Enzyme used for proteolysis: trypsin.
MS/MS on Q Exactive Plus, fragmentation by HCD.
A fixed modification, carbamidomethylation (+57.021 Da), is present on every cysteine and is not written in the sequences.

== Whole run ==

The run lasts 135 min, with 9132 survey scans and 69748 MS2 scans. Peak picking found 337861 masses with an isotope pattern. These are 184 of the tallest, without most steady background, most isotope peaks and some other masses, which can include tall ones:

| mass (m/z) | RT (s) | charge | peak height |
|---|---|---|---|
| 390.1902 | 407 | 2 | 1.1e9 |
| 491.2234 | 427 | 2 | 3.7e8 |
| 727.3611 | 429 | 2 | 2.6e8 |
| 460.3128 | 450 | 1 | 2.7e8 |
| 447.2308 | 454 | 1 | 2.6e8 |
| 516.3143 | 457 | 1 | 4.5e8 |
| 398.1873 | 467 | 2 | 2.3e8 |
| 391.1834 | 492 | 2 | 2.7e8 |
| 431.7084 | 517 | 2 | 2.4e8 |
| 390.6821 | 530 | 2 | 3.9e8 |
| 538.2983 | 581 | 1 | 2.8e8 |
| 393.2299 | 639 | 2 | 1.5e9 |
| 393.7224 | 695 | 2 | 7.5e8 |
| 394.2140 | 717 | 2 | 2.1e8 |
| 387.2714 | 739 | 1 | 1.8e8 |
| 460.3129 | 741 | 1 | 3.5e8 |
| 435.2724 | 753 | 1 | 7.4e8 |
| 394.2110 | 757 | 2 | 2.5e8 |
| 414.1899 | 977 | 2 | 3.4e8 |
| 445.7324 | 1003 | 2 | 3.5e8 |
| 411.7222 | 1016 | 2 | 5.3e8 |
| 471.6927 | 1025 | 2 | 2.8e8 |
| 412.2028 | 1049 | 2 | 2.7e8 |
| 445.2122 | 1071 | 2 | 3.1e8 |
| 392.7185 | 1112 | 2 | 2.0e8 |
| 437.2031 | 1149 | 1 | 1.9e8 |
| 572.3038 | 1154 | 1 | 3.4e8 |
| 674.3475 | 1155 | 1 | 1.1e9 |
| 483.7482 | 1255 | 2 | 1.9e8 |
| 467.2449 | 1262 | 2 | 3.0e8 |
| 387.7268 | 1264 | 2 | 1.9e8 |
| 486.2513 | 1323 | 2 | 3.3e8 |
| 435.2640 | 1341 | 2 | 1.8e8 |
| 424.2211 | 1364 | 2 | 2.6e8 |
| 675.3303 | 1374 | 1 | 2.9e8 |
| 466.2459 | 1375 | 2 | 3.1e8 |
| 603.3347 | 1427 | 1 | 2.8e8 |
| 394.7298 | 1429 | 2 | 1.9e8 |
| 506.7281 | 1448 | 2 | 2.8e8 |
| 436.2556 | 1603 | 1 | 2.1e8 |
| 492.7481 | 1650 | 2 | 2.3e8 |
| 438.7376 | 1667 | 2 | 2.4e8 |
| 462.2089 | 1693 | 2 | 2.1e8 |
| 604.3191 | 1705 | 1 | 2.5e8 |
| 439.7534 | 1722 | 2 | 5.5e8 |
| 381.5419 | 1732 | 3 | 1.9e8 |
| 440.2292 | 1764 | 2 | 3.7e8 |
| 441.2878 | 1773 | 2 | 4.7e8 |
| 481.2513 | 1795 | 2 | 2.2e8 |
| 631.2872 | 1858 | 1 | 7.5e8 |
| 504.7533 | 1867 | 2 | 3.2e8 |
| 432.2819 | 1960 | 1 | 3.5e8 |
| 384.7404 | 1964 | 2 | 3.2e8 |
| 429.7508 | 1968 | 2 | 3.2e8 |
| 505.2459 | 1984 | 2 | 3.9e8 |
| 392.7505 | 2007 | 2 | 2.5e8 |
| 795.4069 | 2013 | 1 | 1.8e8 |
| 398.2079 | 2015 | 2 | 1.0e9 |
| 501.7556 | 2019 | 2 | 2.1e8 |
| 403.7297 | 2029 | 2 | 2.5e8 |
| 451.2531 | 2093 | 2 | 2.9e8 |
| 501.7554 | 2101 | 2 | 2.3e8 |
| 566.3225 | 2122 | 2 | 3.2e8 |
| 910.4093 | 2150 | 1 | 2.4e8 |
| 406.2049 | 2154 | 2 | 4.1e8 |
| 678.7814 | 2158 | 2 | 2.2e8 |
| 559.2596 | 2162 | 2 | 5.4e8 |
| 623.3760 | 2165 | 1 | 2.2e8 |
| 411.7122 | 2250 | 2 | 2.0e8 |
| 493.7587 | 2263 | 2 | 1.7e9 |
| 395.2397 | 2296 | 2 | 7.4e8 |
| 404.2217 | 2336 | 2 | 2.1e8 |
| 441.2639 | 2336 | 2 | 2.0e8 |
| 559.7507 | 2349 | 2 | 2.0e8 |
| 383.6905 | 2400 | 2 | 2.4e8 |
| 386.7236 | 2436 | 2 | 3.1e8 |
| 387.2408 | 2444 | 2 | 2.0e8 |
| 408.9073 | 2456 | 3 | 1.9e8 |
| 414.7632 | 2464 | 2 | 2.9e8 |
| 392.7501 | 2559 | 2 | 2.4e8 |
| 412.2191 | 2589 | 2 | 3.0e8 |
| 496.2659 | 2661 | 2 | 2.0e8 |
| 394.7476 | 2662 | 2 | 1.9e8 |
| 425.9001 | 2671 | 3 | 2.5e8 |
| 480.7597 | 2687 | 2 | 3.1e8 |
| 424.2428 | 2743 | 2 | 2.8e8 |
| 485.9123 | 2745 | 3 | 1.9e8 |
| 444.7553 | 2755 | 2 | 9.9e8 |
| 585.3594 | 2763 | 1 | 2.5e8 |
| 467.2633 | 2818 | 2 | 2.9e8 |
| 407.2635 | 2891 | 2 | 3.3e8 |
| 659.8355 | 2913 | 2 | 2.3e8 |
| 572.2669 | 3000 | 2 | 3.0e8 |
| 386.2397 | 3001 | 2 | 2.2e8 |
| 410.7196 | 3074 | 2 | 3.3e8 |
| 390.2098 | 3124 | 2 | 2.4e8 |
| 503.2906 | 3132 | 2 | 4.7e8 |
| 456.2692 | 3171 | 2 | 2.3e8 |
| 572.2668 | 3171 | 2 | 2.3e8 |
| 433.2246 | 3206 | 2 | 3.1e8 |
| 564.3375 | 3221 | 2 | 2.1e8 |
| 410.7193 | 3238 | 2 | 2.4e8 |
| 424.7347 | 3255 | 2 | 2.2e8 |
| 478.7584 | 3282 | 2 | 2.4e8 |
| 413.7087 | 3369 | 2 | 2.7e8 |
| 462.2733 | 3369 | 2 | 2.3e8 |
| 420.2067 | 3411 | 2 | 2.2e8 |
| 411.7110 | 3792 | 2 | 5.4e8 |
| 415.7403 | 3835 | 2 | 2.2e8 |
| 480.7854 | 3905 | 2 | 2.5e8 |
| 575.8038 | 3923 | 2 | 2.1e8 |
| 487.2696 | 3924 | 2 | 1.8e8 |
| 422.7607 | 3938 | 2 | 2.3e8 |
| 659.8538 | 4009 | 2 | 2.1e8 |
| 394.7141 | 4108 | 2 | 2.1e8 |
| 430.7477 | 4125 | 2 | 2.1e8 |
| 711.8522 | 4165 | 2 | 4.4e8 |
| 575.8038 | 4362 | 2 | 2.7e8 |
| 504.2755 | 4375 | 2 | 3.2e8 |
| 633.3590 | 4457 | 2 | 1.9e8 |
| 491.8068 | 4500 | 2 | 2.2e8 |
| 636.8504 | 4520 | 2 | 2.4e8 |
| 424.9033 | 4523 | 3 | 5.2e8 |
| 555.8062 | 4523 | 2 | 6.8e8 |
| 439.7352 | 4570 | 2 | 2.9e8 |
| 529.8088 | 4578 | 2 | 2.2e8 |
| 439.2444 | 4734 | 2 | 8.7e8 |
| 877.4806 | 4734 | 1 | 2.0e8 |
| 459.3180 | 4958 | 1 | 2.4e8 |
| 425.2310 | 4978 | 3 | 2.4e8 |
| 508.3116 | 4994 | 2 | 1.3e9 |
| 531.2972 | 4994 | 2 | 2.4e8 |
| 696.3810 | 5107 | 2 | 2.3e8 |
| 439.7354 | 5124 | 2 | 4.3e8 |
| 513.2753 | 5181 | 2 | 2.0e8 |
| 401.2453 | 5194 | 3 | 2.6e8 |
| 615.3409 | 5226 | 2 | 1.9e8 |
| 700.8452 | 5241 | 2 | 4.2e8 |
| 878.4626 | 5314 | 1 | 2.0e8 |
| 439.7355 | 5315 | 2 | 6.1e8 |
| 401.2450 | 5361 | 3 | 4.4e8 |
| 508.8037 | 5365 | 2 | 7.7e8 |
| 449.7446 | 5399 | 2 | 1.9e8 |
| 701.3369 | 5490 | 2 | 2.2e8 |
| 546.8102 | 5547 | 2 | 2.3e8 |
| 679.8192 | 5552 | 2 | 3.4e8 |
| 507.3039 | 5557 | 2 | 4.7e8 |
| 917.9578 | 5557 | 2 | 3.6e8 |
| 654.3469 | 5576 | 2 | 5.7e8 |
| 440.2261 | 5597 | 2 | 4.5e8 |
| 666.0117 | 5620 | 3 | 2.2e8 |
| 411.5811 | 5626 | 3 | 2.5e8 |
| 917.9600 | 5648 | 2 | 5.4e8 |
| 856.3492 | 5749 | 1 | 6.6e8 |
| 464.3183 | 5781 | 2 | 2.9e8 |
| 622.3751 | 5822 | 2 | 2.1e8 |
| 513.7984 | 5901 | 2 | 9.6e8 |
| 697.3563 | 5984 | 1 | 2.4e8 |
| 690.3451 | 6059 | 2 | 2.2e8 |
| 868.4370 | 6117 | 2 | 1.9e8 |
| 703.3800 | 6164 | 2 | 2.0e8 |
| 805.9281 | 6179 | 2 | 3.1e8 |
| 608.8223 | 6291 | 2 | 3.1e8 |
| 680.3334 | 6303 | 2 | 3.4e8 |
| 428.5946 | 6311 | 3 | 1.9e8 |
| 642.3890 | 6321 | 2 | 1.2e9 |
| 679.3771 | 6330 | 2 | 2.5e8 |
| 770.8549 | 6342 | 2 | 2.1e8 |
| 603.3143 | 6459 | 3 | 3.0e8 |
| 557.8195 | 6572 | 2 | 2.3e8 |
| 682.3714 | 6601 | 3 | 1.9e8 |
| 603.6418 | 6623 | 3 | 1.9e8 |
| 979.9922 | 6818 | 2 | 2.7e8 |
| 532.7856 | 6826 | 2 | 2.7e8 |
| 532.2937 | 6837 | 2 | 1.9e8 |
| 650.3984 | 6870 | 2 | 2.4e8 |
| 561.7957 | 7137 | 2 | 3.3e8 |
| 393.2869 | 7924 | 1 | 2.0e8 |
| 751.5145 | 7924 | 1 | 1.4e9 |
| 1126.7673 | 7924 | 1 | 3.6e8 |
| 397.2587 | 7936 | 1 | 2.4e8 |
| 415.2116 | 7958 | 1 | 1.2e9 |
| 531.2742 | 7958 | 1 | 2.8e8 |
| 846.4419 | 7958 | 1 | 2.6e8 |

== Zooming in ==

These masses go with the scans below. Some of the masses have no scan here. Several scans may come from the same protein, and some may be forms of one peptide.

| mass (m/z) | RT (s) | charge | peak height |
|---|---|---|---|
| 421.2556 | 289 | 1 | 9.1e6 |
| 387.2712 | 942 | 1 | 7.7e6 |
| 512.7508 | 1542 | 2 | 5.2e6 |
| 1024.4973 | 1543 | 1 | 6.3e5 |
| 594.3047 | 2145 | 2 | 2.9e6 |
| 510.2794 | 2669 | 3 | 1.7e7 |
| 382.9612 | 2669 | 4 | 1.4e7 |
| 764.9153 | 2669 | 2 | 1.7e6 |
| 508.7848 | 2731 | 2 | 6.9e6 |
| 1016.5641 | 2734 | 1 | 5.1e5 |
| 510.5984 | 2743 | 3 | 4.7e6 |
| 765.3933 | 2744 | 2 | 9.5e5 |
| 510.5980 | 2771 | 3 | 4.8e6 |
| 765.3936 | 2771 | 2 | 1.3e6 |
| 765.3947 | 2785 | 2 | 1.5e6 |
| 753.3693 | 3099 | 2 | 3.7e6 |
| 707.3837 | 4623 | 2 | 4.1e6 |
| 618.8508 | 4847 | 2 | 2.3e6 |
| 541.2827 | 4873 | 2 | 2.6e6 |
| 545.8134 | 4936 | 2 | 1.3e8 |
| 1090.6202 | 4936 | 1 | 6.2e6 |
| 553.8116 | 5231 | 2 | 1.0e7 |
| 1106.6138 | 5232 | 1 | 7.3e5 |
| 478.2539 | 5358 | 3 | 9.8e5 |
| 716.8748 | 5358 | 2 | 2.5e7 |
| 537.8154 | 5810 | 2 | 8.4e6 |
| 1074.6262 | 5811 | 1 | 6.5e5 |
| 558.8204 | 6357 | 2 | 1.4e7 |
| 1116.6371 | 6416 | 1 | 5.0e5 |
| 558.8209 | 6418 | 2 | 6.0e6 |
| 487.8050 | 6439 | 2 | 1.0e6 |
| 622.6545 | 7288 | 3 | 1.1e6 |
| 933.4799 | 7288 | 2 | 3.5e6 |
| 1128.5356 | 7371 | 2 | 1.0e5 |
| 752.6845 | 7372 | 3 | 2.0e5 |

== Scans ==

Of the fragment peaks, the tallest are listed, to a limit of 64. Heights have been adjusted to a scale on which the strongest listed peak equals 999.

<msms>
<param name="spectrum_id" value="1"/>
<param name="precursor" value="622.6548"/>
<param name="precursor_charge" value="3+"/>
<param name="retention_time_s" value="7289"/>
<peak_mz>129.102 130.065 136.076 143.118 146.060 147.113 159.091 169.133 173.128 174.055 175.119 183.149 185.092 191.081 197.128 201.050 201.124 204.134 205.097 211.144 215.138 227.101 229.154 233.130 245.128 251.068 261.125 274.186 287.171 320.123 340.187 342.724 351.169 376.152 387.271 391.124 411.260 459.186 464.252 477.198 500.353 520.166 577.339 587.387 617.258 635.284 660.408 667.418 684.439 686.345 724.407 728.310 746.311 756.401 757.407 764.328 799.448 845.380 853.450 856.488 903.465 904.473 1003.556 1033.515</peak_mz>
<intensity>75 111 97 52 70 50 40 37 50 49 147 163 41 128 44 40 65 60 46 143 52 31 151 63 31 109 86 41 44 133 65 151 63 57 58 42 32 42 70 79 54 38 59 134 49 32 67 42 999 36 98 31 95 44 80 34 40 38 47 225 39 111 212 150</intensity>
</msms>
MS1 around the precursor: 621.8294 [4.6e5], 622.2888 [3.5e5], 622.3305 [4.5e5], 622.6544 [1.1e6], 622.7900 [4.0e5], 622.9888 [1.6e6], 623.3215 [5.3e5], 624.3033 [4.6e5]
Putative peptide: M[+15.9949]LDTWTVFGDPSLLVR (99%)
Identified fragments: {"immonium W": 159.091, "internal-TV-CO": 173.128, "y1": 175.119, "internal-PS": 185.092, "b2-CH4SO": 197.128, "internal-TV": 201.124, "internal-FG": 205.097, "a2": 233.130, "b2": 261.125, "y2": 274.186, "internal-FGD": 320.123, "y6^2": 342.724, "b3": 376.152, "y3": 387.271, "internal-PSLL": 411.260, "b4-H2O": 459.186, "b4": 477.198, "y4": 500.353, "y5": 587.387, "y6-NH3": 667.418, "y6": 684.439, "b6-H2O": 746.311, "b6": 764.328, "b7-H2O": 845.380, "y8": 856.488, "y9": 1003.556}

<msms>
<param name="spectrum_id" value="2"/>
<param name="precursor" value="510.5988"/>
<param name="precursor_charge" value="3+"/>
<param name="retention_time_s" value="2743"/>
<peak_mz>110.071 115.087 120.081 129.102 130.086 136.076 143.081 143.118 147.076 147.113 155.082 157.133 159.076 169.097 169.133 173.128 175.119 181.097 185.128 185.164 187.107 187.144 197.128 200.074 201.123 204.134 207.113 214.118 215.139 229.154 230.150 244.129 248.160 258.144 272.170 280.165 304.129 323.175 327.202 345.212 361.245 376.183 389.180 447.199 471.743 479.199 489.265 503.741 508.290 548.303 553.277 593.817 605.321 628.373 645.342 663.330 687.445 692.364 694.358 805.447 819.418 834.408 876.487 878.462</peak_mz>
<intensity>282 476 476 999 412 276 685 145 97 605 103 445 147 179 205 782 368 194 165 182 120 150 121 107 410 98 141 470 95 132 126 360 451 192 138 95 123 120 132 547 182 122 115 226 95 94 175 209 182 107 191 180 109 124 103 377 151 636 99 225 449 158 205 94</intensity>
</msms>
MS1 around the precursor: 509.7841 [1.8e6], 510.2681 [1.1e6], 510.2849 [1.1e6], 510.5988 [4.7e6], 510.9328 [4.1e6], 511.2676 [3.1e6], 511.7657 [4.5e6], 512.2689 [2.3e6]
Putative peptide: M[+15.9949]PVSAM[+15.9949]GHNLVLTK (90%)
Identified fragments: {"immonium H": 110.071, "y1-H2O": 129.102, "y1-NH3": 130.086, "y1": 147.113, "b2-CH4SO": 181.097, "y2-H2O": 230.150, "y2": 248.160, "b3-CH4SO": 280.165, "y3": 361.245, "b9^2": 479.199, "precursor-CH4SO^3": 489.265, "y11^2": 593.817, "y6": 687.445}

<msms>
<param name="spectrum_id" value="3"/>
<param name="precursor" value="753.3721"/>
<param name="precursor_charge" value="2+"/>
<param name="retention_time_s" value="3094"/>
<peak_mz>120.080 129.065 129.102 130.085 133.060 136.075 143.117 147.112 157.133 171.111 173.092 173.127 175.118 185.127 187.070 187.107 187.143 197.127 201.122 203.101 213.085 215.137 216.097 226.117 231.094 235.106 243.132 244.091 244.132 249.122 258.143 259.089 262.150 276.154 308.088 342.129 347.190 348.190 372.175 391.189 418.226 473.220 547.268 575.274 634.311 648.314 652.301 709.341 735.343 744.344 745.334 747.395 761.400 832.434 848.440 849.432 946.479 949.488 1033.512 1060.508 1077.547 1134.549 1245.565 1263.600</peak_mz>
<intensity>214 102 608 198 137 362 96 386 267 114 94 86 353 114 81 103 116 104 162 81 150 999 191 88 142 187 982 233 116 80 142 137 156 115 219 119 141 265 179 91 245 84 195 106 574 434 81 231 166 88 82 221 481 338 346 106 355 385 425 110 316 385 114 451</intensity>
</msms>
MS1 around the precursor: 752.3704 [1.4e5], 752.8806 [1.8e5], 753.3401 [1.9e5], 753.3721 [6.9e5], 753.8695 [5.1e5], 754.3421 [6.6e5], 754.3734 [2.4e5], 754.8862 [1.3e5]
Putative peptide: IEETSNALTEAAQ[+0.9840]K (99%)
Identified fragments: {"y1-H2O": 129.102, "y1-NH3": 130.085, "y1": 147.112, "internal-AL-CO": 157.133, "internal-AL": 185.127, "internal-ET-CO": 203.101, "internal-ET-H2O": 213.085, "a2": 215.137, "internal-ET": 231.094, "b2": 243.132, "y2-H2O": 258.143, "internal-EE": 259.089, "y2": 276.154, "y3": 347.190, "b3": 372.175, "y4": 418.226, "b4": 473.220, "y5": 547.268, "y6": 648.314, "b7": 745.334, "y7": 761.400, "y8": 832.434, "y9": 946.479, "y10": 1033.512, "y11": 1134.549, "y12": 1263.600}

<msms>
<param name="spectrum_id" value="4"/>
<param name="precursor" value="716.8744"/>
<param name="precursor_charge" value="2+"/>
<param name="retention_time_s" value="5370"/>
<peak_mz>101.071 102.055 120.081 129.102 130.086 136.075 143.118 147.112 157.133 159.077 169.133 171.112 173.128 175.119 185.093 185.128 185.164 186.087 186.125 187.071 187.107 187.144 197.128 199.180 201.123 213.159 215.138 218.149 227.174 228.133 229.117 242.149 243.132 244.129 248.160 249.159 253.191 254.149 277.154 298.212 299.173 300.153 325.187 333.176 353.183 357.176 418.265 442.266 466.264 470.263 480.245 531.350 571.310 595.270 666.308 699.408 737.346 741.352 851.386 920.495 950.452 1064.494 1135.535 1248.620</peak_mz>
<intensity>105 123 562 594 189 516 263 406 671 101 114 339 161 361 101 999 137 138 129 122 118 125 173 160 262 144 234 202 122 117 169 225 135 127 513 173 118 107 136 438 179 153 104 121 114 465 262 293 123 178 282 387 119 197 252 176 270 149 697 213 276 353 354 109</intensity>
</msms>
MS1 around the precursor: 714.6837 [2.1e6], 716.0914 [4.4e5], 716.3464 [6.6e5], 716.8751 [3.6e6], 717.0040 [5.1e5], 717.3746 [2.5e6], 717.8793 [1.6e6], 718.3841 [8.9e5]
Putative peptide: ALLANVNAADFDAK (99%)
Identified fragments: {"immonium F": 120.081, "y1-H2O": 129.102, "y1-NH3": 130.086, "y1": 147.112, "a2": 157.133, "internal-AD-CO": 159.077, "b2": 185.128, "internal-AN": 186.087, "internal-AD": 187.071, "internal-LL-CO": 199.180, "y2-NH3": 201.123, "y2": 218.149, "internal-LL": 227.174, "b3": 298.212, "internal-LAN": 299.173, "y3": 333.176, "b5-NH3": 466.264, "y4": 480.245, "y5": 595.270, "y6": 666.308, "y7": 737.346, "y8": 851.386, "y9": 950.452, "y10": 1064.494, "y11": 1135.535, "y12": 1248.620}

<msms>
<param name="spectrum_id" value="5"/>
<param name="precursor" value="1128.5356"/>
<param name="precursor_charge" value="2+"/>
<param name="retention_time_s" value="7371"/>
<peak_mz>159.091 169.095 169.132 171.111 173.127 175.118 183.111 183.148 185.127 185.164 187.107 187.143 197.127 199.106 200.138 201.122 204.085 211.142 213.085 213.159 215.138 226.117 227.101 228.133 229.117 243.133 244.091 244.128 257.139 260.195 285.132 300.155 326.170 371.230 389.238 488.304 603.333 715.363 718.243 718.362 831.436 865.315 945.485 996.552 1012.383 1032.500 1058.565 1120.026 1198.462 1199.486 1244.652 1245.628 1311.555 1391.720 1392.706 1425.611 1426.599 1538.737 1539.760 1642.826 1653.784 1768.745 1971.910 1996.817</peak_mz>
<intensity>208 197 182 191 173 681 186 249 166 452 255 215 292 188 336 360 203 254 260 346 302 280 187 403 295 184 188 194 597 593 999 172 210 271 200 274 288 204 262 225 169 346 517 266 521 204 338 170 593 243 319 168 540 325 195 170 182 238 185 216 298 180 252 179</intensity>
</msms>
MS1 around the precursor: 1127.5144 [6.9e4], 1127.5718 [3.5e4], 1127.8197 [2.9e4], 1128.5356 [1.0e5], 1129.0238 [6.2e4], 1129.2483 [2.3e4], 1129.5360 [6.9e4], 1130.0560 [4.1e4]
Putative peptide: HFGCTDFFWINLDDVEIK (90%)
Identified fragments: {"immonium W": 159.091, "internal-IN-CO": 200.138, "internal-LD-CO": 201.122, "internal-EI-CO": 215.138, "internal-IN": 228.133, "internal-LD": 229.117, "internal-EI": 243.133, "a2": 257.139, "y2": 260.195, "b2": 285.132, "y3-H2O": 371.230, "y3": 389.238, "y4": 488.304, "y5": 603.333, "b6": 718.243, "y6": 718.362, "y7": 831.436, "b7": 865.315, "y8": 945.485, "b8": 1012.383, "y9": 1058.565, "precursor-NH3^2": 1120.026, "b9": 1198.462, "y10": 1244.652, "b10": 1311.555, "y11": 1391.720, "b11": 1425.611, "y13": 1653.784, "b14": 1768.745, "y16": 1971.910, "b16": 1996.817}

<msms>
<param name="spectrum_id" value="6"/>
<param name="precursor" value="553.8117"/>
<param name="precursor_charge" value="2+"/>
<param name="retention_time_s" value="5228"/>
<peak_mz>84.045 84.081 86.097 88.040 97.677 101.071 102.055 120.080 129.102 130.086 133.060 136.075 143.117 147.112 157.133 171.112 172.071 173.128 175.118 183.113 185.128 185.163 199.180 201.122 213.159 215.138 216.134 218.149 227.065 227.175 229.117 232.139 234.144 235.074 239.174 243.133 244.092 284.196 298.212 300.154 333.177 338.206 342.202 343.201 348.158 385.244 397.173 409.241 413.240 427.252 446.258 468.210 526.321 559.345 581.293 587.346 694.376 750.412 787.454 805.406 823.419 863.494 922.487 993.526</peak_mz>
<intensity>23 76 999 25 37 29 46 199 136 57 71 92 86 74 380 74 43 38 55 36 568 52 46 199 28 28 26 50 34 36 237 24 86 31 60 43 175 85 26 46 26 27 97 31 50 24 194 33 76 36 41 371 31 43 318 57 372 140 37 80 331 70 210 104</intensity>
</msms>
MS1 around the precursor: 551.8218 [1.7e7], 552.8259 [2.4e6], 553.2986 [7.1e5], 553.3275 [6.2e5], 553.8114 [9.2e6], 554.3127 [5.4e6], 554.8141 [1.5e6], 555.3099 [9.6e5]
Putative peptide: LAVELLAM[+31.9898]SK (90%)
Identified fragments: {"immonium E-H2O": 84.045, "immonium K-NH3": 84.081, "immonium L/I": 86.097, "immonium E": 102.055, "y1-H2O": 129.102, "y1-NH3": 130.086, "internal-AV-CO": 143.117, "y1": 147.112, "a2": 157.133, "internal-AV": 171.112, "b2": 185.128, "internal-LL-CO": 199.180, "internal-VE-CO": 201.122, "internal-EL-CO": 215.138, "y2-H2O": 216.134, "internal-LL": 227.175, "internal-VE": 229.117, "y2": 234.144, "internal-AM[+31.9898]": 235.074, "internal-EL": 243.133, "b3": 284.196, "internal-LLA": 298.212, "internal-AVE": 300.154, "internal-VEL": 342.202, "internal-LAM[+31.9898]": 348.158, "a4": 385.244, "y3": 397.173, "b4": 413.240, "internal-ELLA": 427.252, "y4": 468.210, "b5": 526.321, "y5": 581.293, "y6": 694.376, "y7-H2O": 805.406, "y7": 823.419, "y8": 922.487, "y9": 993.526}

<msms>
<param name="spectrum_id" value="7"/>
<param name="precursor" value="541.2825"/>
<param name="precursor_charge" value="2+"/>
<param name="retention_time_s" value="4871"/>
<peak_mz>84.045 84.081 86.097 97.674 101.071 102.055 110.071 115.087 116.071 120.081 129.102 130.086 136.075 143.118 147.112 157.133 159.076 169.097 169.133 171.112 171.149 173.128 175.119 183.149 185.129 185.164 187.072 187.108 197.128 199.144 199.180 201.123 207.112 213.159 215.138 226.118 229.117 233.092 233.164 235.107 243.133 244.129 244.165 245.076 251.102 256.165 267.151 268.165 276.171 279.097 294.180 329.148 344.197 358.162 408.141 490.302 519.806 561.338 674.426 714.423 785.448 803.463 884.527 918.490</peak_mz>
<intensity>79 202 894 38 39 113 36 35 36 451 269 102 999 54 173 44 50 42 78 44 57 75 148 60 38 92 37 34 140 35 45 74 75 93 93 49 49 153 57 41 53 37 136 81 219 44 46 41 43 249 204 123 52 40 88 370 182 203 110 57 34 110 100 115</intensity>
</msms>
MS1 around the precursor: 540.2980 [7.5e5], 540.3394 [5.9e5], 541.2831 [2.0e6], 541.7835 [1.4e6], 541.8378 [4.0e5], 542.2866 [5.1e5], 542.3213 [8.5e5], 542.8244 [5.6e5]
Putative peptide: YN[+0.9840]ELAPVFK (99%)
Identified fragments: {"immonium E-H2O": 84.045, "immonium K-NH3": 84.081, "immonium L/I": 86.097, "immonium E": 102.055, "immonium F": 120.081, "y1-H2O": 129.102, "y1-NH3": 130.086, "immonium Y": 136.075, "y1": 147.112, "internal-LA-CO": 157.133, "internal-AP": 169.097, "internal-PV-CO": 169.133, "internal-LA": 185.129, "internal-PV": 197.128, "internal-EL-CO": 215.138, "internal-EL": 243.133, "internal-N[+0.9840]E": 245.076, "a2": 251.102, "internal-APV": 268.165, "y2-H2O": 276.171, "b2": 279.097, "y2": 294.180, "internal-PVF": 344.197, "internal-N[+0.9840]EL": 358.162, "b3": 408.141, "y4": 490.302, "y5": 561.338, "y6": 674.426, "y7-H2O": 785.448, "y7": 803.463, "y8": 918.490}

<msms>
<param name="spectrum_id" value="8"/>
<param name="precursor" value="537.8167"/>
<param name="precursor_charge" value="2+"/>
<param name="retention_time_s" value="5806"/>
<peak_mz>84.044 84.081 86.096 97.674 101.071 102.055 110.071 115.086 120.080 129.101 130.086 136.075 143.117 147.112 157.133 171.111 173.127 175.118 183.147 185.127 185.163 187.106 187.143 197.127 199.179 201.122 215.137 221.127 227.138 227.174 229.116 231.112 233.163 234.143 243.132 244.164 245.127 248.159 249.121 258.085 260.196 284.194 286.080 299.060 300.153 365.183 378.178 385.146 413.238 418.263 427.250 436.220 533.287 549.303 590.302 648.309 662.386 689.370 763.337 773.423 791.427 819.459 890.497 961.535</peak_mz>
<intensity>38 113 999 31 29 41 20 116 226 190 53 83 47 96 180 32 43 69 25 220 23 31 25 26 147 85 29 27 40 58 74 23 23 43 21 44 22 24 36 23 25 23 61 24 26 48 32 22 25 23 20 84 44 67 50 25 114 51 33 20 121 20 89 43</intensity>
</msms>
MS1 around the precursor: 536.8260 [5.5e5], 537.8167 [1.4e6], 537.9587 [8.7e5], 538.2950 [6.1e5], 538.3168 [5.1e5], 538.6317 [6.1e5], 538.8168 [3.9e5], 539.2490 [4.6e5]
Against scan 6, this peptide measures about 31.99 Da lighter. Shared peaks include that scan's b2, b3, b4, y1 and y2. Shifted by that mass: that scan's y3 to 365.183, y4 to 436.220, y5 to 549.303, y6 to 662.386, y7 to 791.427.
Putative peptide: LAVELLAMSK (99%)
Identified fragments: {"immonium E-H2O": 84.044, "immonium K-NH3": 84.081, "immonium L/I": 86.096, "immonium E": 102.055, "y1-H2O": 129.101, "y1-NH3": 130.086, "internal-AV-CO": 143.117, "y1": 147.112, "a2": 157.133, "internal-AV": 171.111, "b2": 185.127, "internal-LL-CO": 199.179, "internal-VE-CO": 201.122, "internal-EL-CO": 215.137, "internal-LL": 227.174, "internal-VE": 229.116, "y2": 234.143, "internal-EL": 243.132, "b3": 284.194, "internal-AVE": 300.153, "y3": 365.183, "b4": 413.238, "internal-ELLA": 427.250, "y4": 436.220, "y5": 549.303, "y6": 662.386, "y7-H2O": 773.423, "y7": 791.427, "y8": 890.497, "y9": 961.535}

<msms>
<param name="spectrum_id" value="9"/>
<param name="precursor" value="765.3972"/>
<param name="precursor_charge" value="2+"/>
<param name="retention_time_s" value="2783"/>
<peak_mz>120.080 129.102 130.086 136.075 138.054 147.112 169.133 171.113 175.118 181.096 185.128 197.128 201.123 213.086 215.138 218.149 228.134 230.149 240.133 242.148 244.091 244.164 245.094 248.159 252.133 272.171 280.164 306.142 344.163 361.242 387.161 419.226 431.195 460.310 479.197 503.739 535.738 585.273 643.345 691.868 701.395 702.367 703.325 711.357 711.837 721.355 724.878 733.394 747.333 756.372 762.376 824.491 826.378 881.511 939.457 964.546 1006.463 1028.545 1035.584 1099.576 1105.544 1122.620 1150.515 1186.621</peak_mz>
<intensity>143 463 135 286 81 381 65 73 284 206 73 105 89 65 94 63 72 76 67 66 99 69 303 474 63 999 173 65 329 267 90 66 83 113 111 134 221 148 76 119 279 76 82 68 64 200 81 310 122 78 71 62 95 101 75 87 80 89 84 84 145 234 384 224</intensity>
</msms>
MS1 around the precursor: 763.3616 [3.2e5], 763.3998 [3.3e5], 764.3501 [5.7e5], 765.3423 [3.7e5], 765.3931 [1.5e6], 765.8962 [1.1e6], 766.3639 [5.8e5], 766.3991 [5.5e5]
The same neutral mass as scan 2, at another charge. Recurring here: scan 2's b9^2, y1, y2 and y3.
Putative peptide: M[+15.9949]PVSAM[+15.9949]GHNLVLTK (99%)
Identified fragments: {"y1-H2O": 129.102, "y1-NH3": 130.086, "y1": 147.112, "b2-CH4SO": 181.096, "y2-H2O": 230.149, "b2": 245.094, "y2": 248.159, "b3-CH4SO": 280.164, "b3": 344.163, "y3": 361.242, "b4": 431.195, "y4": 460.310, "b9^2": 479.197, "b10^2": 535.738, "b11^2": 585.273, "y12^2": 643.345, "y13^2": 691.868, "precursor-CH4SO^2": 733.394, "y7": 824.491, "y8": 881.511, "y9-CH4SO": 964.546, "y9": 1028.545, "y10-CH4SO": 1035.584, "y10": 1099.576, "b11-CH4SO": 1105.544, "y11-CH4SO": 1122.620, "y11": 1186.621}

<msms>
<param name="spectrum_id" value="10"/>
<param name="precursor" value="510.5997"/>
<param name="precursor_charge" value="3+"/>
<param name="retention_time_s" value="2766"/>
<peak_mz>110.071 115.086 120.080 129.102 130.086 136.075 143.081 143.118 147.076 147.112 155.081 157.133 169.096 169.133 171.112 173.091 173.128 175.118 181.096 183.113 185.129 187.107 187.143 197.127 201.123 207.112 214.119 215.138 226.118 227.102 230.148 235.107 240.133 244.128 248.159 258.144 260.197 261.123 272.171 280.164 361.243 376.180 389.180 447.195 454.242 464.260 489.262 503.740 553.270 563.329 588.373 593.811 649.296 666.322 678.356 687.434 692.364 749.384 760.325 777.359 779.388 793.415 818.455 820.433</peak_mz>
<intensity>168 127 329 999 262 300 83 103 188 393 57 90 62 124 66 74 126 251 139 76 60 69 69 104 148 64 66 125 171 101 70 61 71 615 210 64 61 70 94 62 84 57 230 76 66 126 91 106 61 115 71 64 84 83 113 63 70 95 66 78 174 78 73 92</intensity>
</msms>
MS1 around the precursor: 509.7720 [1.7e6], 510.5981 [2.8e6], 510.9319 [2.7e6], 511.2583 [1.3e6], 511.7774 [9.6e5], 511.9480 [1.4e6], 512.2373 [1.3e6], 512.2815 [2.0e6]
The same neutral mass as scan 9, in a different charge state and at about the same time. Recurring here: scan 9's y1, y2 and y3.
Putative peptide: M[+15.9949]PVSAM[+15.9949]GHNLVLTK (90%)
Identified fragments: {"immonium H": 110.071, "y1-H2O": 129.102, "y1-NH3": 130.086, "y1": 147.112, "b2-CH4SO": 181.096, "y2-H2O": 230.148, "y2": 248.159, "b3-CH4SO": 280.164, "y3": 361.243, "precursor-CH4SO^3": 489.262, "y11^2": 593.811, "y6": 687.434}

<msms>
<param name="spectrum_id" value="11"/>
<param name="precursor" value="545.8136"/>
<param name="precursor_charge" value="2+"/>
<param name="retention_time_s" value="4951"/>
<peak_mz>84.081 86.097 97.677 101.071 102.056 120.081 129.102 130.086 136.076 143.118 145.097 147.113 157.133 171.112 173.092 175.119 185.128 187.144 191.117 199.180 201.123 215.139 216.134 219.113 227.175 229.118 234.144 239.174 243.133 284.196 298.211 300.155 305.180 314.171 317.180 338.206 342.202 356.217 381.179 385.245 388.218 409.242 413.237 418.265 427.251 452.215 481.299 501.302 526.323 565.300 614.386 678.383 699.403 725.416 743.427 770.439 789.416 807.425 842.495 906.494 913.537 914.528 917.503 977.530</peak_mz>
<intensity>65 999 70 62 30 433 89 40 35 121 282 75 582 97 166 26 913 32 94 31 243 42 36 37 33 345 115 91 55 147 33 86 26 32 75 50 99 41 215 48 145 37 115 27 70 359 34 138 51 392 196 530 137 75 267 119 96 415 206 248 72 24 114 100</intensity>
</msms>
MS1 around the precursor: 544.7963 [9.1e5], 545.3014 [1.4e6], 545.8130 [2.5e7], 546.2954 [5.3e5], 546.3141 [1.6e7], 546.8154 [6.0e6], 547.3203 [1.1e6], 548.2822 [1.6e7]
Against scan 8, the neutral mass is about 15.99 Da heavier. Recurring here: scan 8's b2, b3, b4, y1 and y2. Moved by the same mass: scan 8's y3 to 381.179, y4 to 452.215, y5 to 565.300, y6 to 678.383, y7 to 807.425.
Putative peptide: LAVELLAM[+15.9949]SK (99%)
Identified fragments: {"immonium K-NH3": 84.081, "immonium L/I": 86.097, "immonium E": 102.056, "y1-H2O": 129.102, "y1-NH3": 130.086, "internal-AV-CO": 143.118, "y1": 147.113, "a2": 157.133, "internal-AV": 171.112, "b2": 185.128, "internal-LL-CO": 199.180, "internal-VE-CO": 201.123, "internal-EL-CO": 215.139, "y2-H2O": 216.134, "internal-LL": 227.175, "internal-VE": 229.118, "y2": 234.144, "internal-EL": 243.133, "b3": 284.196, "internal-LLA": 298.211, "internal-AVE": 300.155, "y3-CH4SO": 317.180, "internal-ELL-H2O": 338.206, "internal-VEL": 342.202, "internal-ELL": 356.217, "y3": 381.179, "a4": 385.245, "y4-CH4SO": 388.218, "b4": 413.237, "internal-ELLA": 427.251, "y4": 452.215, "y5-CH4SO": 501.302, "b5": 526.323, "y5": 565.300, "y6-CH4SO": 614.386, "y6": 678.383, "y7-CH4SO": 743.427, "y7-H2O": 789.416, "y7": 807.425, "y8-CH4SO": 842.495, "y8": 906.494, "y9-CH4SO": 913.537, "y9": 977.530}

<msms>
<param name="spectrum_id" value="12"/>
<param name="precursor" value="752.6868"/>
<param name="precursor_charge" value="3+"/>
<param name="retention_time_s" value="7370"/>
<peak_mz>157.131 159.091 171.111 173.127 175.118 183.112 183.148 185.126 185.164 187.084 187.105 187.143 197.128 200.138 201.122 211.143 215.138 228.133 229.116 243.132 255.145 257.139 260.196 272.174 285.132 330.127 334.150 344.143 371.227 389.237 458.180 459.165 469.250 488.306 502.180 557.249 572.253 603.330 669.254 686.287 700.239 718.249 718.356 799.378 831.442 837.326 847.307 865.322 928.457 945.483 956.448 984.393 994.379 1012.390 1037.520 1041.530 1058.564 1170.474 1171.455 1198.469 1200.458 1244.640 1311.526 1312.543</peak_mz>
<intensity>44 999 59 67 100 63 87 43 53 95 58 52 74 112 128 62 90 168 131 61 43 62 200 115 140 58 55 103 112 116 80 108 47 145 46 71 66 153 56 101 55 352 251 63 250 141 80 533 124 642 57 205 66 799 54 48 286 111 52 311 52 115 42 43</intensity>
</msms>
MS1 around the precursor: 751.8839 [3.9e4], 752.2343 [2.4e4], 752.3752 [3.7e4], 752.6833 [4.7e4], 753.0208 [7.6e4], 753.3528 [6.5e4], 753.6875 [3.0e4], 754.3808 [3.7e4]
Same neutral mass as scan 5, at another charge and at about the same time. The peaks in common include scan 5's y3, y4, y5, y6, y7, y8, y9 and y10.
Putative peptide: HFGCTDFFWINLDDVEIK (99%)
Identified fragments: {"immonium W": 159.091, "internal-IN-CO": 200.138, "internal-LD-CO": 201.122, "internal-EI-CO": 215.138, "internal-IN": 228.133, "internal-LD": 229.116, "internal-EI": 243.132, "a2": 257.139, "y2": 260.196, "b2": 285.132, "internal-DDV": 330.127, "internal-FW": 334.150, "internal-LDD": 344.143, "y3-H2O": 371.227, "y3": 389.237, "internal-DDVE": 459.165, "y4": 488.306, "b4": 502.180, "y5": 603.330, "b6-H2O": 700.239, "b6": 718.249, "y6": 718.356, "y7": 831.442, "a7": 837.326, "b7-H2O": 847.307, "b7": 865.322, "y8-NH3": 928.457, "y8": 945.483, "a8": 984.393, "b8-H2O": 994.379, "b8": 1012.390, "y9-NH3": 1041.530, "y9": 1058.564, "a9": 1170.474, "b9": 1198.469, "y10": 1244.640}

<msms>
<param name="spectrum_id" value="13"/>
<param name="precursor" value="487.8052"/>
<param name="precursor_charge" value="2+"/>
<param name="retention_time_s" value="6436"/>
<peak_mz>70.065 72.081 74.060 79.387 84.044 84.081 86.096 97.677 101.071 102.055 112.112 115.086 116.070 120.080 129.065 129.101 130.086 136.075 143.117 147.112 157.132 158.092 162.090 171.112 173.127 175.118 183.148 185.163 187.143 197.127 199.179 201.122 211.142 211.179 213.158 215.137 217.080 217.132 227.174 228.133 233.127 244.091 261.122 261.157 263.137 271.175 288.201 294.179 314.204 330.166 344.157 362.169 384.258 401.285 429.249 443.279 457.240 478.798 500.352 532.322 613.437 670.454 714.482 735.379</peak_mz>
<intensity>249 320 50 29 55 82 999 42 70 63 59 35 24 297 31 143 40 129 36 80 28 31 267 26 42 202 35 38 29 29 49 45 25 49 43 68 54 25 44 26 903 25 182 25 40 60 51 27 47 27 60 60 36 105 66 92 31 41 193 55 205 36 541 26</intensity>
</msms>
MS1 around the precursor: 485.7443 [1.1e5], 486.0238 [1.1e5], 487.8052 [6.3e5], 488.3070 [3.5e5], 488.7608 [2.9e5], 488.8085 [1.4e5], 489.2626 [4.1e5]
Putative peptide: [+26.0157]-AYTLVLLR (85%)
Identified fragments: {"a1": 70.065, "immonium V": 72.081, "immonium T": 74.060, "immonium L/I": 86.096, "immonium Y": 136.075, "y1-NH3": 158.092, "y1": 175.118, "internal-LV-CO": 185.163, "internal-TL-CO": 187.143, "internal-TL-H2O": 197.127, "internal-LL-CO": 199.179, "internal-LV": 213.158, "internal-TL": 215.137, "internal-LL": 227.174, "a2": 233.127, "b2": 261.122, "y2-NH3": 271.175, "y2": 288.201, "internal-TLV": 314.204, "b3-H2O": 344.157, "b3": 362.169, "y3-NH3": 384.258, "y3": 401.285, "b4-H2O": 457.240, "precursor-H2O^2": 478.798, "y4": 500.352, "y5": 613.437, "y6": 714.482}

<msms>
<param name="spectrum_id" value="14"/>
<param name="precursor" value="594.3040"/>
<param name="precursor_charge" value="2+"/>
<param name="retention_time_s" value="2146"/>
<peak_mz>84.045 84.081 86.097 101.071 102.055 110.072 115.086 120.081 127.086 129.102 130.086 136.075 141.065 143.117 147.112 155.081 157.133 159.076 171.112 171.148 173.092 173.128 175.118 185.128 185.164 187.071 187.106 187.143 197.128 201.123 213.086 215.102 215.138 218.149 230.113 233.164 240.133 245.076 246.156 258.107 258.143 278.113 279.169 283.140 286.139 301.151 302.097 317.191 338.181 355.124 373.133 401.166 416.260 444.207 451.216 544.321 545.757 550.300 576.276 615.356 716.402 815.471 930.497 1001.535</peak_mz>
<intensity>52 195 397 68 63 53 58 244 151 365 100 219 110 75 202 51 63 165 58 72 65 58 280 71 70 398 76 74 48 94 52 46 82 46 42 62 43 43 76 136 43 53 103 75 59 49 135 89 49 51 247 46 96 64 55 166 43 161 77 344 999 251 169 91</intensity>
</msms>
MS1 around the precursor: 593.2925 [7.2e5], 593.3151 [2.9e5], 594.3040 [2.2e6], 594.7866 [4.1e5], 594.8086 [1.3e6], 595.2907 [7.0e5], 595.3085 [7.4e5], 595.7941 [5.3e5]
Putative peptide: ADADVTAQVAAR (99%)
Identified fragments: {"immonium Q-NH3": 84.045, "immonium Q": 101.071, "internal-VA-CO": 143.117, "internal-TA-H2O": 155.081, "a2": 159.076, "internal-VA": 171.112, "internal-TA": 173.092, "internal-VT-CO": 173.128, "y1": 175.118, "b2": 187.071, "internal-DV-CO": 187.106, "internal-VT": 201.123, "internal-DV": 215.102, "a3": 230.113, "y2": 246.156, "b3": 258.107, "internal-TAQ-H2O": 283.140, "internal-ADV": 286.139, "internal-TAQ": 301.151, "internal-DAD": 302.097, "y3": 317.191, "b4-H2O": 355.124, "b4": 373.133, "internal-DADV": 401.166, "y4": 416.260, "y5": 544.321, "y6": 615.356, "y7": 716.402, "y8": 815.471, "y9": 930.497, "y10": 1001.535}

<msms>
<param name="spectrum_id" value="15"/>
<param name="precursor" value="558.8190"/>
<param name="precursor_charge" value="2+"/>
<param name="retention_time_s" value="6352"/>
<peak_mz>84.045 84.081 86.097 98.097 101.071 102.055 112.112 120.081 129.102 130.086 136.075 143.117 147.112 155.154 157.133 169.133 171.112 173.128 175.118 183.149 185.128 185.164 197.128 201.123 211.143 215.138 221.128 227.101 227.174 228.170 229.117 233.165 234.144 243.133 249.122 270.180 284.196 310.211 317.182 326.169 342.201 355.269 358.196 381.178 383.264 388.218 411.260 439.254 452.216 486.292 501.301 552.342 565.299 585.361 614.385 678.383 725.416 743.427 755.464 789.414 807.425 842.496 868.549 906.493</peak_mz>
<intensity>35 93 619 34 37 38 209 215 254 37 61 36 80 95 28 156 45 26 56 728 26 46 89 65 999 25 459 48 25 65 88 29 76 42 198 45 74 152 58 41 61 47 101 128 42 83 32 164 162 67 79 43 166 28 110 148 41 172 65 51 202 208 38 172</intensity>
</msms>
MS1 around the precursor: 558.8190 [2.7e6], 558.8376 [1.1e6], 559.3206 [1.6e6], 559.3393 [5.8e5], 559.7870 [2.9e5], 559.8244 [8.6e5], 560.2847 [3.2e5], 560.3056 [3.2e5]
Against scan 11, this peptide measures about 26.01 Da heavier. Shared peaks include that scan's y1, y2, y3, y4, y5, y6, y7 and y8. Shifted by that mass: scan 11's b2 to 211.143, b3 to 310.211, b4 to 439.254, b5 to 552.342.
Putative peptide: [+26.0157]-LAVELLAM[+15.9949]SK (90%)
Identified fragments: {"immonium E-H2O": 84.045, "immonium K-NH3": 84.081, "immonium L/I": 86.097, "immonium E": 102.055, "a1": 112.112, "y1-H2O": 129.102, "y1-NH3": 130.086, "internal-AV-CO": 143.117, "y1": 147.112, "internal-LA-CO": 157.133, "internal-AV": 171.112, "a2": 183.149, "internal-LA": 185.128, "internal-VE-CO": 201.123, "b2": 211.143, "internal-EL-CO": 215.138, "internal-LL": 227.174, "internal-VE": 229.117, "y2": 234.144, "internal-EL": 243.133, "b3": 310.211, "y3-CH4SO": 317.182, "internal-VEL": 342.201, "y3": 381.178, "y4-CH4SO": 388.218, "a4": 411.260, "b4": 439.254, "y4": 452.216, "y5-CH4SO": 501.301, "b5": 552.342, "y5": 565.299, "y6-CH4SO": 614.385, "y6": 678.383, "y7-CH4SO": 743.427, "y7-H2O": 789.414, "y7": 807.425, "y8-CH4SO": 842.496, "y8": 906.493}

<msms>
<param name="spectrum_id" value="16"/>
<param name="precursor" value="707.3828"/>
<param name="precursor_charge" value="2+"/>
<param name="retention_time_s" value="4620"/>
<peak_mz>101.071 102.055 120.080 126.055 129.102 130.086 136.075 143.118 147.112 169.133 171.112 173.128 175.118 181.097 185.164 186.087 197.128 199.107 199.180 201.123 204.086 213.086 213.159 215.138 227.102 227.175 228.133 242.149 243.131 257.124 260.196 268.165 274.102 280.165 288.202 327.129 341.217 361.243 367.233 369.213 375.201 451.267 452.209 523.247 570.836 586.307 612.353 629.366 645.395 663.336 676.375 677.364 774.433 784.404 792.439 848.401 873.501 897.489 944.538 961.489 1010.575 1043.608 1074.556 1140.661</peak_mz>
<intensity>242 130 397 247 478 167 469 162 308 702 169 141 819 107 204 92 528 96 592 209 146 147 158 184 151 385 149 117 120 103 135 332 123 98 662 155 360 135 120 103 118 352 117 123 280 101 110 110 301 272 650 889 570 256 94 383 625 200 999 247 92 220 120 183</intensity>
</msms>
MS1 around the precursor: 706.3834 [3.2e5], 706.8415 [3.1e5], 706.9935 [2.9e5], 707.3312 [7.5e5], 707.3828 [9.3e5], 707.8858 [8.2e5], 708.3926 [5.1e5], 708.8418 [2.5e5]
Putative peptide: GDTPVAVEGNLTIK (99%)
Identified fragments: {"immonium E": 102.055, "y1-H2O": 129.102, "y1-NH3": 130.086, "y1": 147.112, "y2": 260.196, "internal-PVA": 268.165, "b3": 274.102, "y3": 361.243, "internal-PVAV": 367.233, "internal-TPVA": 369.213, "b5-H2O": 452.209, "b6-H2O": 523.247, "y11^2": 570.836, "y12-H2O^2": 612.353, "y6": 645.395, "y7": 774.433, "y8": 873.501, "y9": 944.538, "y10": 1043.608, "y11": 1140.661}

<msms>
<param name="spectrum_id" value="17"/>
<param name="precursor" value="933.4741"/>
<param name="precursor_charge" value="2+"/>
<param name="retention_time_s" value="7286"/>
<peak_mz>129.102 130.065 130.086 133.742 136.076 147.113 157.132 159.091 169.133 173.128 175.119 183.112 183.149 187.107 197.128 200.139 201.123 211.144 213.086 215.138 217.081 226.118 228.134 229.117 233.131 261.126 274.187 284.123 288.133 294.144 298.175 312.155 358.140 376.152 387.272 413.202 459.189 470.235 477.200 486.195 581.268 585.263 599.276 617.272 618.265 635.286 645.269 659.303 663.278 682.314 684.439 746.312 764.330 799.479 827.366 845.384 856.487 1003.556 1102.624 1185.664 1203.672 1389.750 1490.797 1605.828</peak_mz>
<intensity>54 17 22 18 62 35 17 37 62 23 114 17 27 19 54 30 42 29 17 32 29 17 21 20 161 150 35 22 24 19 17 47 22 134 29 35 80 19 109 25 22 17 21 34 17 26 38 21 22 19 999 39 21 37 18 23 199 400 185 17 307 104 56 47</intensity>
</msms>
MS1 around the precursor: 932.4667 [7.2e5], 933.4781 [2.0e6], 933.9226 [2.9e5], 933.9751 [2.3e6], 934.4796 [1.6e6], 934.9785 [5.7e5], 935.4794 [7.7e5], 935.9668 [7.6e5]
Same neutral mass as scan 1, at another charge and at about the same time. Recurring here: that scan's b4, b6, y1, y2, y3, y6, y8 and y9.
Putative peptide: M[+15.9949]LDTWTVFGDPSLLVR (99%)
Identified fragments: {"immonium W": 159.091, "internal-TV-CO": 173.128, "y1": 175.119, "internal-TV-H2O": 183.112, "b2-CH4SO": 197.128, "internal-TV": 201.123, "internal-DP": 213.086, "internal-DT": 217.081, "internal-LD": 229.117, "a2": 233.131, "b2": 261.126, "y2": 274.187, "internal-TW": 288.133, "internal-PSL": 298.175, "b3-CH4SO": 312.155, "b3-H2O": 358.140, "b3": 376.152, "y3": 387.272, "b4-CH4SO": 413.202, "b4-H2O": 459.189, "b4": 477.200, "a5": 635.286, "b5-H2O": 645.269, "b5": 663.278, "y6": 684.439, "b6-H2O": 746.312, "b6": 764.330, "b7-H2O": 845.384, "y8": 856.487, "y9": 1003.556, "y10": 1102.624, "y11-H2O": 1185.664, "y11": 1203.672, "y12": 1389.750, "y13": 1490.797, "y14": 1605.828}

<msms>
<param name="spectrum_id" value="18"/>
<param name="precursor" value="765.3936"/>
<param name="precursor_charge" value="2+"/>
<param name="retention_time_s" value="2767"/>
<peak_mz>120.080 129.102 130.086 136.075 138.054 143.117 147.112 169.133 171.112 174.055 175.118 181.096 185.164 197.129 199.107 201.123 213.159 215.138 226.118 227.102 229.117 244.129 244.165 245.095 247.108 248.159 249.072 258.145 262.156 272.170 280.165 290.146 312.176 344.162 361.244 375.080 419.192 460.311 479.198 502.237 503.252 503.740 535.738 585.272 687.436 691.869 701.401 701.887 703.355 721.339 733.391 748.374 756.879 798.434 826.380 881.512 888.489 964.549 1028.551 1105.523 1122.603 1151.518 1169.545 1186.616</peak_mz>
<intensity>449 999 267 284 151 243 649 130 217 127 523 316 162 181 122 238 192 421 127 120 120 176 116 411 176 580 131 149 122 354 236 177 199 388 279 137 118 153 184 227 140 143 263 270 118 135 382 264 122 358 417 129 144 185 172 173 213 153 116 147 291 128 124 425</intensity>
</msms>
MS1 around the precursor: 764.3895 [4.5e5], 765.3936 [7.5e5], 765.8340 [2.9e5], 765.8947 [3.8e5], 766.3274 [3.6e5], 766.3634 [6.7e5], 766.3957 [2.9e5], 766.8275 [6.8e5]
The same neutral mass as scan 2, in a different charge state and at about the same time. Recurring here: scan 2's b9^2, y1, y2, y3 and y6.
Putative peptide: M[+15.9949]PVSAM[+15.9949]GHNLVLTK (99%)
Identified fragments: {"y1-H2O": 129.102, "y1-NH3": 130.086, "y1": 147.112, "b2-CH4SO": 181.096, "b2": 245.095, "y2": 248.159, "internal-VSA": 258.145, "b3-CH4SO": 280.165, "b3": 344.162, "y3": 361.244, "y4": 460.311, "b9^2": 479.198, "b5": 502.237, "b10^2": 535.738, "b11^2": 585.272, "y6": 687.436, "y13^2": 691.869, "precursor-CH4SO^2": 733.391, "precursor-NH3^2": 756.879, "y8": 881.512, "y9-CH4SO": 964.549, "y9": 1028.551, "b11-H2O": 1151.518, "b11": 1169.545, "y11": 1186.616}

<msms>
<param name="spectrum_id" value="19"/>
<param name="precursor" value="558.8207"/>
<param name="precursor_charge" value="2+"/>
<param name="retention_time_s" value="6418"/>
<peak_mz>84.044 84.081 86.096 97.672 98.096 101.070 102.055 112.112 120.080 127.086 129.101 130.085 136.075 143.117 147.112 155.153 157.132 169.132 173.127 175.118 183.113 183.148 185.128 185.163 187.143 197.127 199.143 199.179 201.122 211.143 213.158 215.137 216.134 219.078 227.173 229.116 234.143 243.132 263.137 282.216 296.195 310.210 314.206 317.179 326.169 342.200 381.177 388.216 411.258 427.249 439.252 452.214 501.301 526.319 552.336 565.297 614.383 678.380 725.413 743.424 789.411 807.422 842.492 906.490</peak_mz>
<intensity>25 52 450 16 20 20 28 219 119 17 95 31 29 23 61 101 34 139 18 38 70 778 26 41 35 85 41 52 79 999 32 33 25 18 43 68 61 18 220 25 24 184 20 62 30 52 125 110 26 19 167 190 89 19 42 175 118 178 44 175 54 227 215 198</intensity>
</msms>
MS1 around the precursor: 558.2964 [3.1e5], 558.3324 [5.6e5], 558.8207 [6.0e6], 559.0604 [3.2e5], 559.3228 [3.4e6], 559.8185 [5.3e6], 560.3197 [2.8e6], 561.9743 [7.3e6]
The same precursor as scan 15. Recurring here: scan 15's y1, y2, y3, y4, y5, y6, y7 and y8.
Putative peptide: [+26.0157]-LAVELLAM[+15.9949]SK (90%)
Identified fragments: {"immonium E-H2O": 84.044, "immonium K-NH3": 84.081, "immonium L/I": 86.096, "immonium E": 102.055, "a1": 112.112, "y1-H2O": 129.101, "y1-NH3": 130.085, "y1": 147.112, "internal-LA-CO": 157.132, "a2": 183.148, "internal-LA": 185.128, "internal-LL-CO": 199.179, "internal-VE-CO": 201.122, "b2": 211.143, "internal-EL-CO": 215.137, "y2-H2O": 216.134, "internal-AM[+15.9949]": 219.078, "internal-LL": 227.173, "internal-VE": 229.116, "y2": 234.143, "internal-EL": 243.132, "a3": 282.216, "b3": 310.210, "y3-CH4SO": 317.179, "internal-VEL": 342.200, "y3": 381.177, "y4-CH4SO": 388.216, "a4": 411.258, "internal-ELLA": 427.249, "b4": 439.252, "y4": 452.214, "y5-CH4SO": 501.301, "b5": 552.336, "y5": 565.297, "y6-CH4SO": 614.383, "y6": 678.380, "y7-CH4SO": 743.424, "y7-H2O": 789.411, "y7": 807.422, "y8-CH4SO": 842.492, "y8": 906.490}

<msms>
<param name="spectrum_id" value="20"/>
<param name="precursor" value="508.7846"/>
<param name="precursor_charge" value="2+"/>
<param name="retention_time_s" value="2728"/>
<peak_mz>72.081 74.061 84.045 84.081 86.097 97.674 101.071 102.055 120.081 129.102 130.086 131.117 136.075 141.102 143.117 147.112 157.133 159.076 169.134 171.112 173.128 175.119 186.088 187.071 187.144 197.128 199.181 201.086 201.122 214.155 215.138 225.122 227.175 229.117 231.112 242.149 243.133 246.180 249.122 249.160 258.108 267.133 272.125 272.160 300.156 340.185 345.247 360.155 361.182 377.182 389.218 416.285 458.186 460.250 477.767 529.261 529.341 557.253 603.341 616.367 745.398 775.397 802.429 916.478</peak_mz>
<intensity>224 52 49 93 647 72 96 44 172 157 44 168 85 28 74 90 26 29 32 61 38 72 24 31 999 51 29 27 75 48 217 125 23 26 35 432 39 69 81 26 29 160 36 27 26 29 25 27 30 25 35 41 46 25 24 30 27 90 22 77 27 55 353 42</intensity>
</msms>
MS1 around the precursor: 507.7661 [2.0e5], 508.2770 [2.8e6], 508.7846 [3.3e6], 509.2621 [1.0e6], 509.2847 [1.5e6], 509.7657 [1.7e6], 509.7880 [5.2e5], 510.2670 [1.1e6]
Putative peptide: TLGEAEAVVK (99%)
Identified fragments: {"immonium V": 72.081, "a1": 74.061, "immonium E-H2O": 84.045, "immonium K-NH3": 84.081, "immonium L/I": 86.097, "immonium E": 102.055, "y1-H2O": 129.102, "y1-NH3": 130.086, "internal-LG-CO": 143.117, "y1": 147.112, "internal-GE-CO": 159.076, "internal-LG": 171.112, "internal-GE": 187.071, "a2": 187.144, "b2-H2O": 197.128, "internal-EA": 201.086, "b2": 215.138, "y2": 246.180, "internal-GEA": 258.108, "internal-AEA": 272.125, "b3": 272.160, "internal-LGE": 300.156, "y3": 345.247, "y4": 416.285, "y6": 616.367, "y7": 745.398, "y8": 802.429}

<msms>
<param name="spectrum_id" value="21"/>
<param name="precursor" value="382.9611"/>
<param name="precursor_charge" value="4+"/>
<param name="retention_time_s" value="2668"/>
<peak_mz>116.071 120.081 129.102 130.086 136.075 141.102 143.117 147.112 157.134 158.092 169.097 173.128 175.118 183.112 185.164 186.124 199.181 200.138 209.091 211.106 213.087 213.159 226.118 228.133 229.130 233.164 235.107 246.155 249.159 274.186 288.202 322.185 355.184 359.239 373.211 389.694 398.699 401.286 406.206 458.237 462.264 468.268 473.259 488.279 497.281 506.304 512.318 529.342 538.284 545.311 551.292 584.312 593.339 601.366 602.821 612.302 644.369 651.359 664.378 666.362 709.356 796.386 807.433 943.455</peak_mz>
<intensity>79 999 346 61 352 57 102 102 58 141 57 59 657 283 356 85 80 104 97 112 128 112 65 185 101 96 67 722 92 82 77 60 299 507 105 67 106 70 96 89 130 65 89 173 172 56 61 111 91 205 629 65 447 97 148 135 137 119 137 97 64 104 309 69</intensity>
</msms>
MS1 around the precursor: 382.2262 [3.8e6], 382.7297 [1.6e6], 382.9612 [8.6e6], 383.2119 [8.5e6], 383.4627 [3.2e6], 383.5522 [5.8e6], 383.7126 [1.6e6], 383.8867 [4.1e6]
Putative peptide: LNPDKRPN[+0.9840]SFLAR (90%)
Identified fragments: {"immonium F": 120.081, "y1-NH3": 158.092, "y1": 175.118, "a2": 200.138, "b2-NH3": 211.106, "internal-PD": 213.087, "b2": 228.133, "y2-NH3": 229.130, "internal-SF": 235.107, "y2": 246.155, "y3": 359.239, "internal-PDKR": 497.281, "y4": 506.304, "y9^2": 545.311, "y5": 593.339, "y10^2": 602.821, "internal-PDKRPN[+0.9840]": 709.356}

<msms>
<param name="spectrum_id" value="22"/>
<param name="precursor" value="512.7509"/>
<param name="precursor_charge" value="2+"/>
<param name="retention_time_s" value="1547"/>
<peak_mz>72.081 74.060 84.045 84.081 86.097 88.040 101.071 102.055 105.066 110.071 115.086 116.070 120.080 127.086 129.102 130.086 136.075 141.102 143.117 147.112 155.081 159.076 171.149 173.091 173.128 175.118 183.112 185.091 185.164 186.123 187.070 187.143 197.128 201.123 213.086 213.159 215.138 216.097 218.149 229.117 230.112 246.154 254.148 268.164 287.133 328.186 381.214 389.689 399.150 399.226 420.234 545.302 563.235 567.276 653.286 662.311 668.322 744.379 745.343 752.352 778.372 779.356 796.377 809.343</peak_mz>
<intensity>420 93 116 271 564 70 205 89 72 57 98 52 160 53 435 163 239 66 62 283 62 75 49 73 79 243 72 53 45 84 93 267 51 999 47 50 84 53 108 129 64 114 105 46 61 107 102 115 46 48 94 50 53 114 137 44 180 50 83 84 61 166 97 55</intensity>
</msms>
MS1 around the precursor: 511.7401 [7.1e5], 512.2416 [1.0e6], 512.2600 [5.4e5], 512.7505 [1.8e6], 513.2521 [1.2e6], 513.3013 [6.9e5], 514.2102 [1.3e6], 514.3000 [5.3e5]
Putative peptide: DIQTGEYAK (99%)
Identified fragments: {"immonium T": 74.060, "immonium E-H2O": 84.045, "immonium K-NH3": 84.081, "immonium L/I": 86.097, "a1": 88.040, "immonium Q": 101.071, "immonium E": 102.055, "y1-H2O": 129.102, "y1-NH3": 130.086, "immonium Y": 136.075, "y1": 147.112, "internal-TG": 159.076, "internal-GE": 187.070, "a2": 201.123, "y2": 218.149, "b2": 229.117, "internal-QT": 230.112, "internal-QTG": 287.133, "y3": 381.214, "y7-H2O^2": 389.689, "y5": 567.276, "y6": 668.322, "y7-H2O": 778.372, "y7-NH3": 779.356, "y7": 796.377}

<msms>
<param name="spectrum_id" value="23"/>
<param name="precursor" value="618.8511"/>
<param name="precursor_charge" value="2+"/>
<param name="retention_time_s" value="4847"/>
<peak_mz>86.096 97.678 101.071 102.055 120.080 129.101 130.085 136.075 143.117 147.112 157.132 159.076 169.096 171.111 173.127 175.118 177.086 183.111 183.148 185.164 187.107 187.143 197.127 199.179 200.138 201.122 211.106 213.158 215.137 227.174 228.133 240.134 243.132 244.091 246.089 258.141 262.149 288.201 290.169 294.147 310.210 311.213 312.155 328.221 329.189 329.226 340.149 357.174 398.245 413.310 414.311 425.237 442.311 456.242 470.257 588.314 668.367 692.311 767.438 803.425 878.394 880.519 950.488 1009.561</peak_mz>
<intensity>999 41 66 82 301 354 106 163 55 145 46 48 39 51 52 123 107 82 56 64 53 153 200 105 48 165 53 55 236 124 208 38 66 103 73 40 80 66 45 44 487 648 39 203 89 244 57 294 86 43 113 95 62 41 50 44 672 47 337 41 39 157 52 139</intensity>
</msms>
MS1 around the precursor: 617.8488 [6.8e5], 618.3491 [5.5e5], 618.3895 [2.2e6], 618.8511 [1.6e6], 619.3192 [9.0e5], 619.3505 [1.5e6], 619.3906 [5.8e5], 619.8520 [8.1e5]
Putative peptide: LNEIVPIEGPR (90%)
Identified fragments: {"immonium L/I": 86.096, "immonium E": 102.055, "y1": 175.118, "a2": 200.138, "b2-NH3": 211.106, "b2": 228.133, "internal-IVP": 310.210, "y3": 329.189, "b3-NH3": 340.149, "b3": 357.174, "internal-NEIV": 456.242, "b4": 470.257, "y6": 668.367, "y7": 767.438, "y8": 880.519, "y9": 1009.561}

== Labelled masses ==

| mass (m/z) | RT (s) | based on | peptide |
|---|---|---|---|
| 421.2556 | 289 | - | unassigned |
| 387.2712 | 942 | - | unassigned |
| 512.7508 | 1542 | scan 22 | DIQTGEYAK |
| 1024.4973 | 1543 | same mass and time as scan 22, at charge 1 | DIQTGEYAK |
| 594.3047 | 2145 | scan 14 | ADADVTAQVAAR |
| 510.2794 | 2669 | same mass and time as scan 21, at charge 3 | LNPDKRPN[+0.9840]SFLAR |
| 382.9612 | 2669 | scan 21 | LNPDKRPN[+0.9840]SFLAR |
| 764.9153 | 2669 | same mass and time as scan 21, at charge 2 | LNPDKRPN[+0.9840]SFLAR |
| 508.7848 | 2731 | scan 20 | TLGEAEAVVK |
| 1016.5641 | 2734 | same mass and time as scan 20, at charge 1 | TLGEAEAVVK |
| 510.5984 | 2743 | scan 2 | M[+15.9949]PVSAM[+15.9949]GHNLVLTK |
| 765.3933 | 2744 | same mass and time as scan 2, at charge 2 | M[+15.9949]PVSAM[+15.9949]GHNLVLTK |
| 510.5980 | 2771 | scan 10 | M[+15.9949]PVSAM[+15.9949]GHNLVLTK |
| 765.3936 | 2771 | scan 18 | M[+15.9949]PVSAM[+15.9949]GHNLVLTK |
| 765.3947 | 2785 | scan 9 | M[+15.9949]PVSAM[+15.9949]GHNLVLTK |
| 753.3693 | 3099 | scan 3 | IEETSNALTEAAQ[+0.9840]K |
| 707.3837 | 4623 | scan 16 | GDTPVAVEGNLTIK |
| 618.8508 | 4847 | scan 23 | LNEIVPIEGPR |
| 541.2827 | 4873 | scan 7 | YN[+0.9840]ELAPVFK |
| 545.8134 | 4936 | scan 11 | LAVELLAM[+15.9949]SK |
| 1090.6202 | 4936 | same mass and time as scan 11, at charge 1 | LAVELLAM[+15.9949]SK |
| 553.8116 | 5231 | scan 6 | LAVELLAM[+31.9898]SK |
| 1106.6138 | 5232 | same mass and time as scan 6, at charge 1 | LAVELLAM[+31.9898]SK |
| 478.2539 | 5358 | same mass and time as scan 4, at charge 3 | ALLANVNAADFDAK |
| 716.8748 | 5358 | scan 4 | ALLANVNAADFDAK |
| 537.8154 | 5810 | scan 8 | LAVELLAMSK |
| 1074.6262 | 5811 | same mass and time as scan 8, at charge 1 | LAVELLAMSK |
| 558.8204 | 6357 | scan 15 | [+26.0157]-LAVELLAM[+15.9949]SK |
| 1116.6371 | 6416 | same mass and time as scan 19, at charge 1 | [+26.0157]-LAVELLAM[+15.9949]SK |
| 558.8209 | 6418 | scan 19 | [+26.0157]-LAVELLAM[+15.9949]SK |
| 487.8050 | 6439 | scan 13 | [+26.0157]-AYTLVLLR |
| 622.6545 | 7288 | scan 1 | M[+15.9949]LDTWTVFGDPSLLVR |
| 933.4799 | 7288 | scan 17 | M[+15.9949]LDTWTVFGDPSLLVR |
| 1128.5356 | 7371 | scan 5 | HFGCTDFFWINLDDVEIK |
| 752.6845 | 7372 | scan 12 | HFGCTDFFWINLDDVEIK |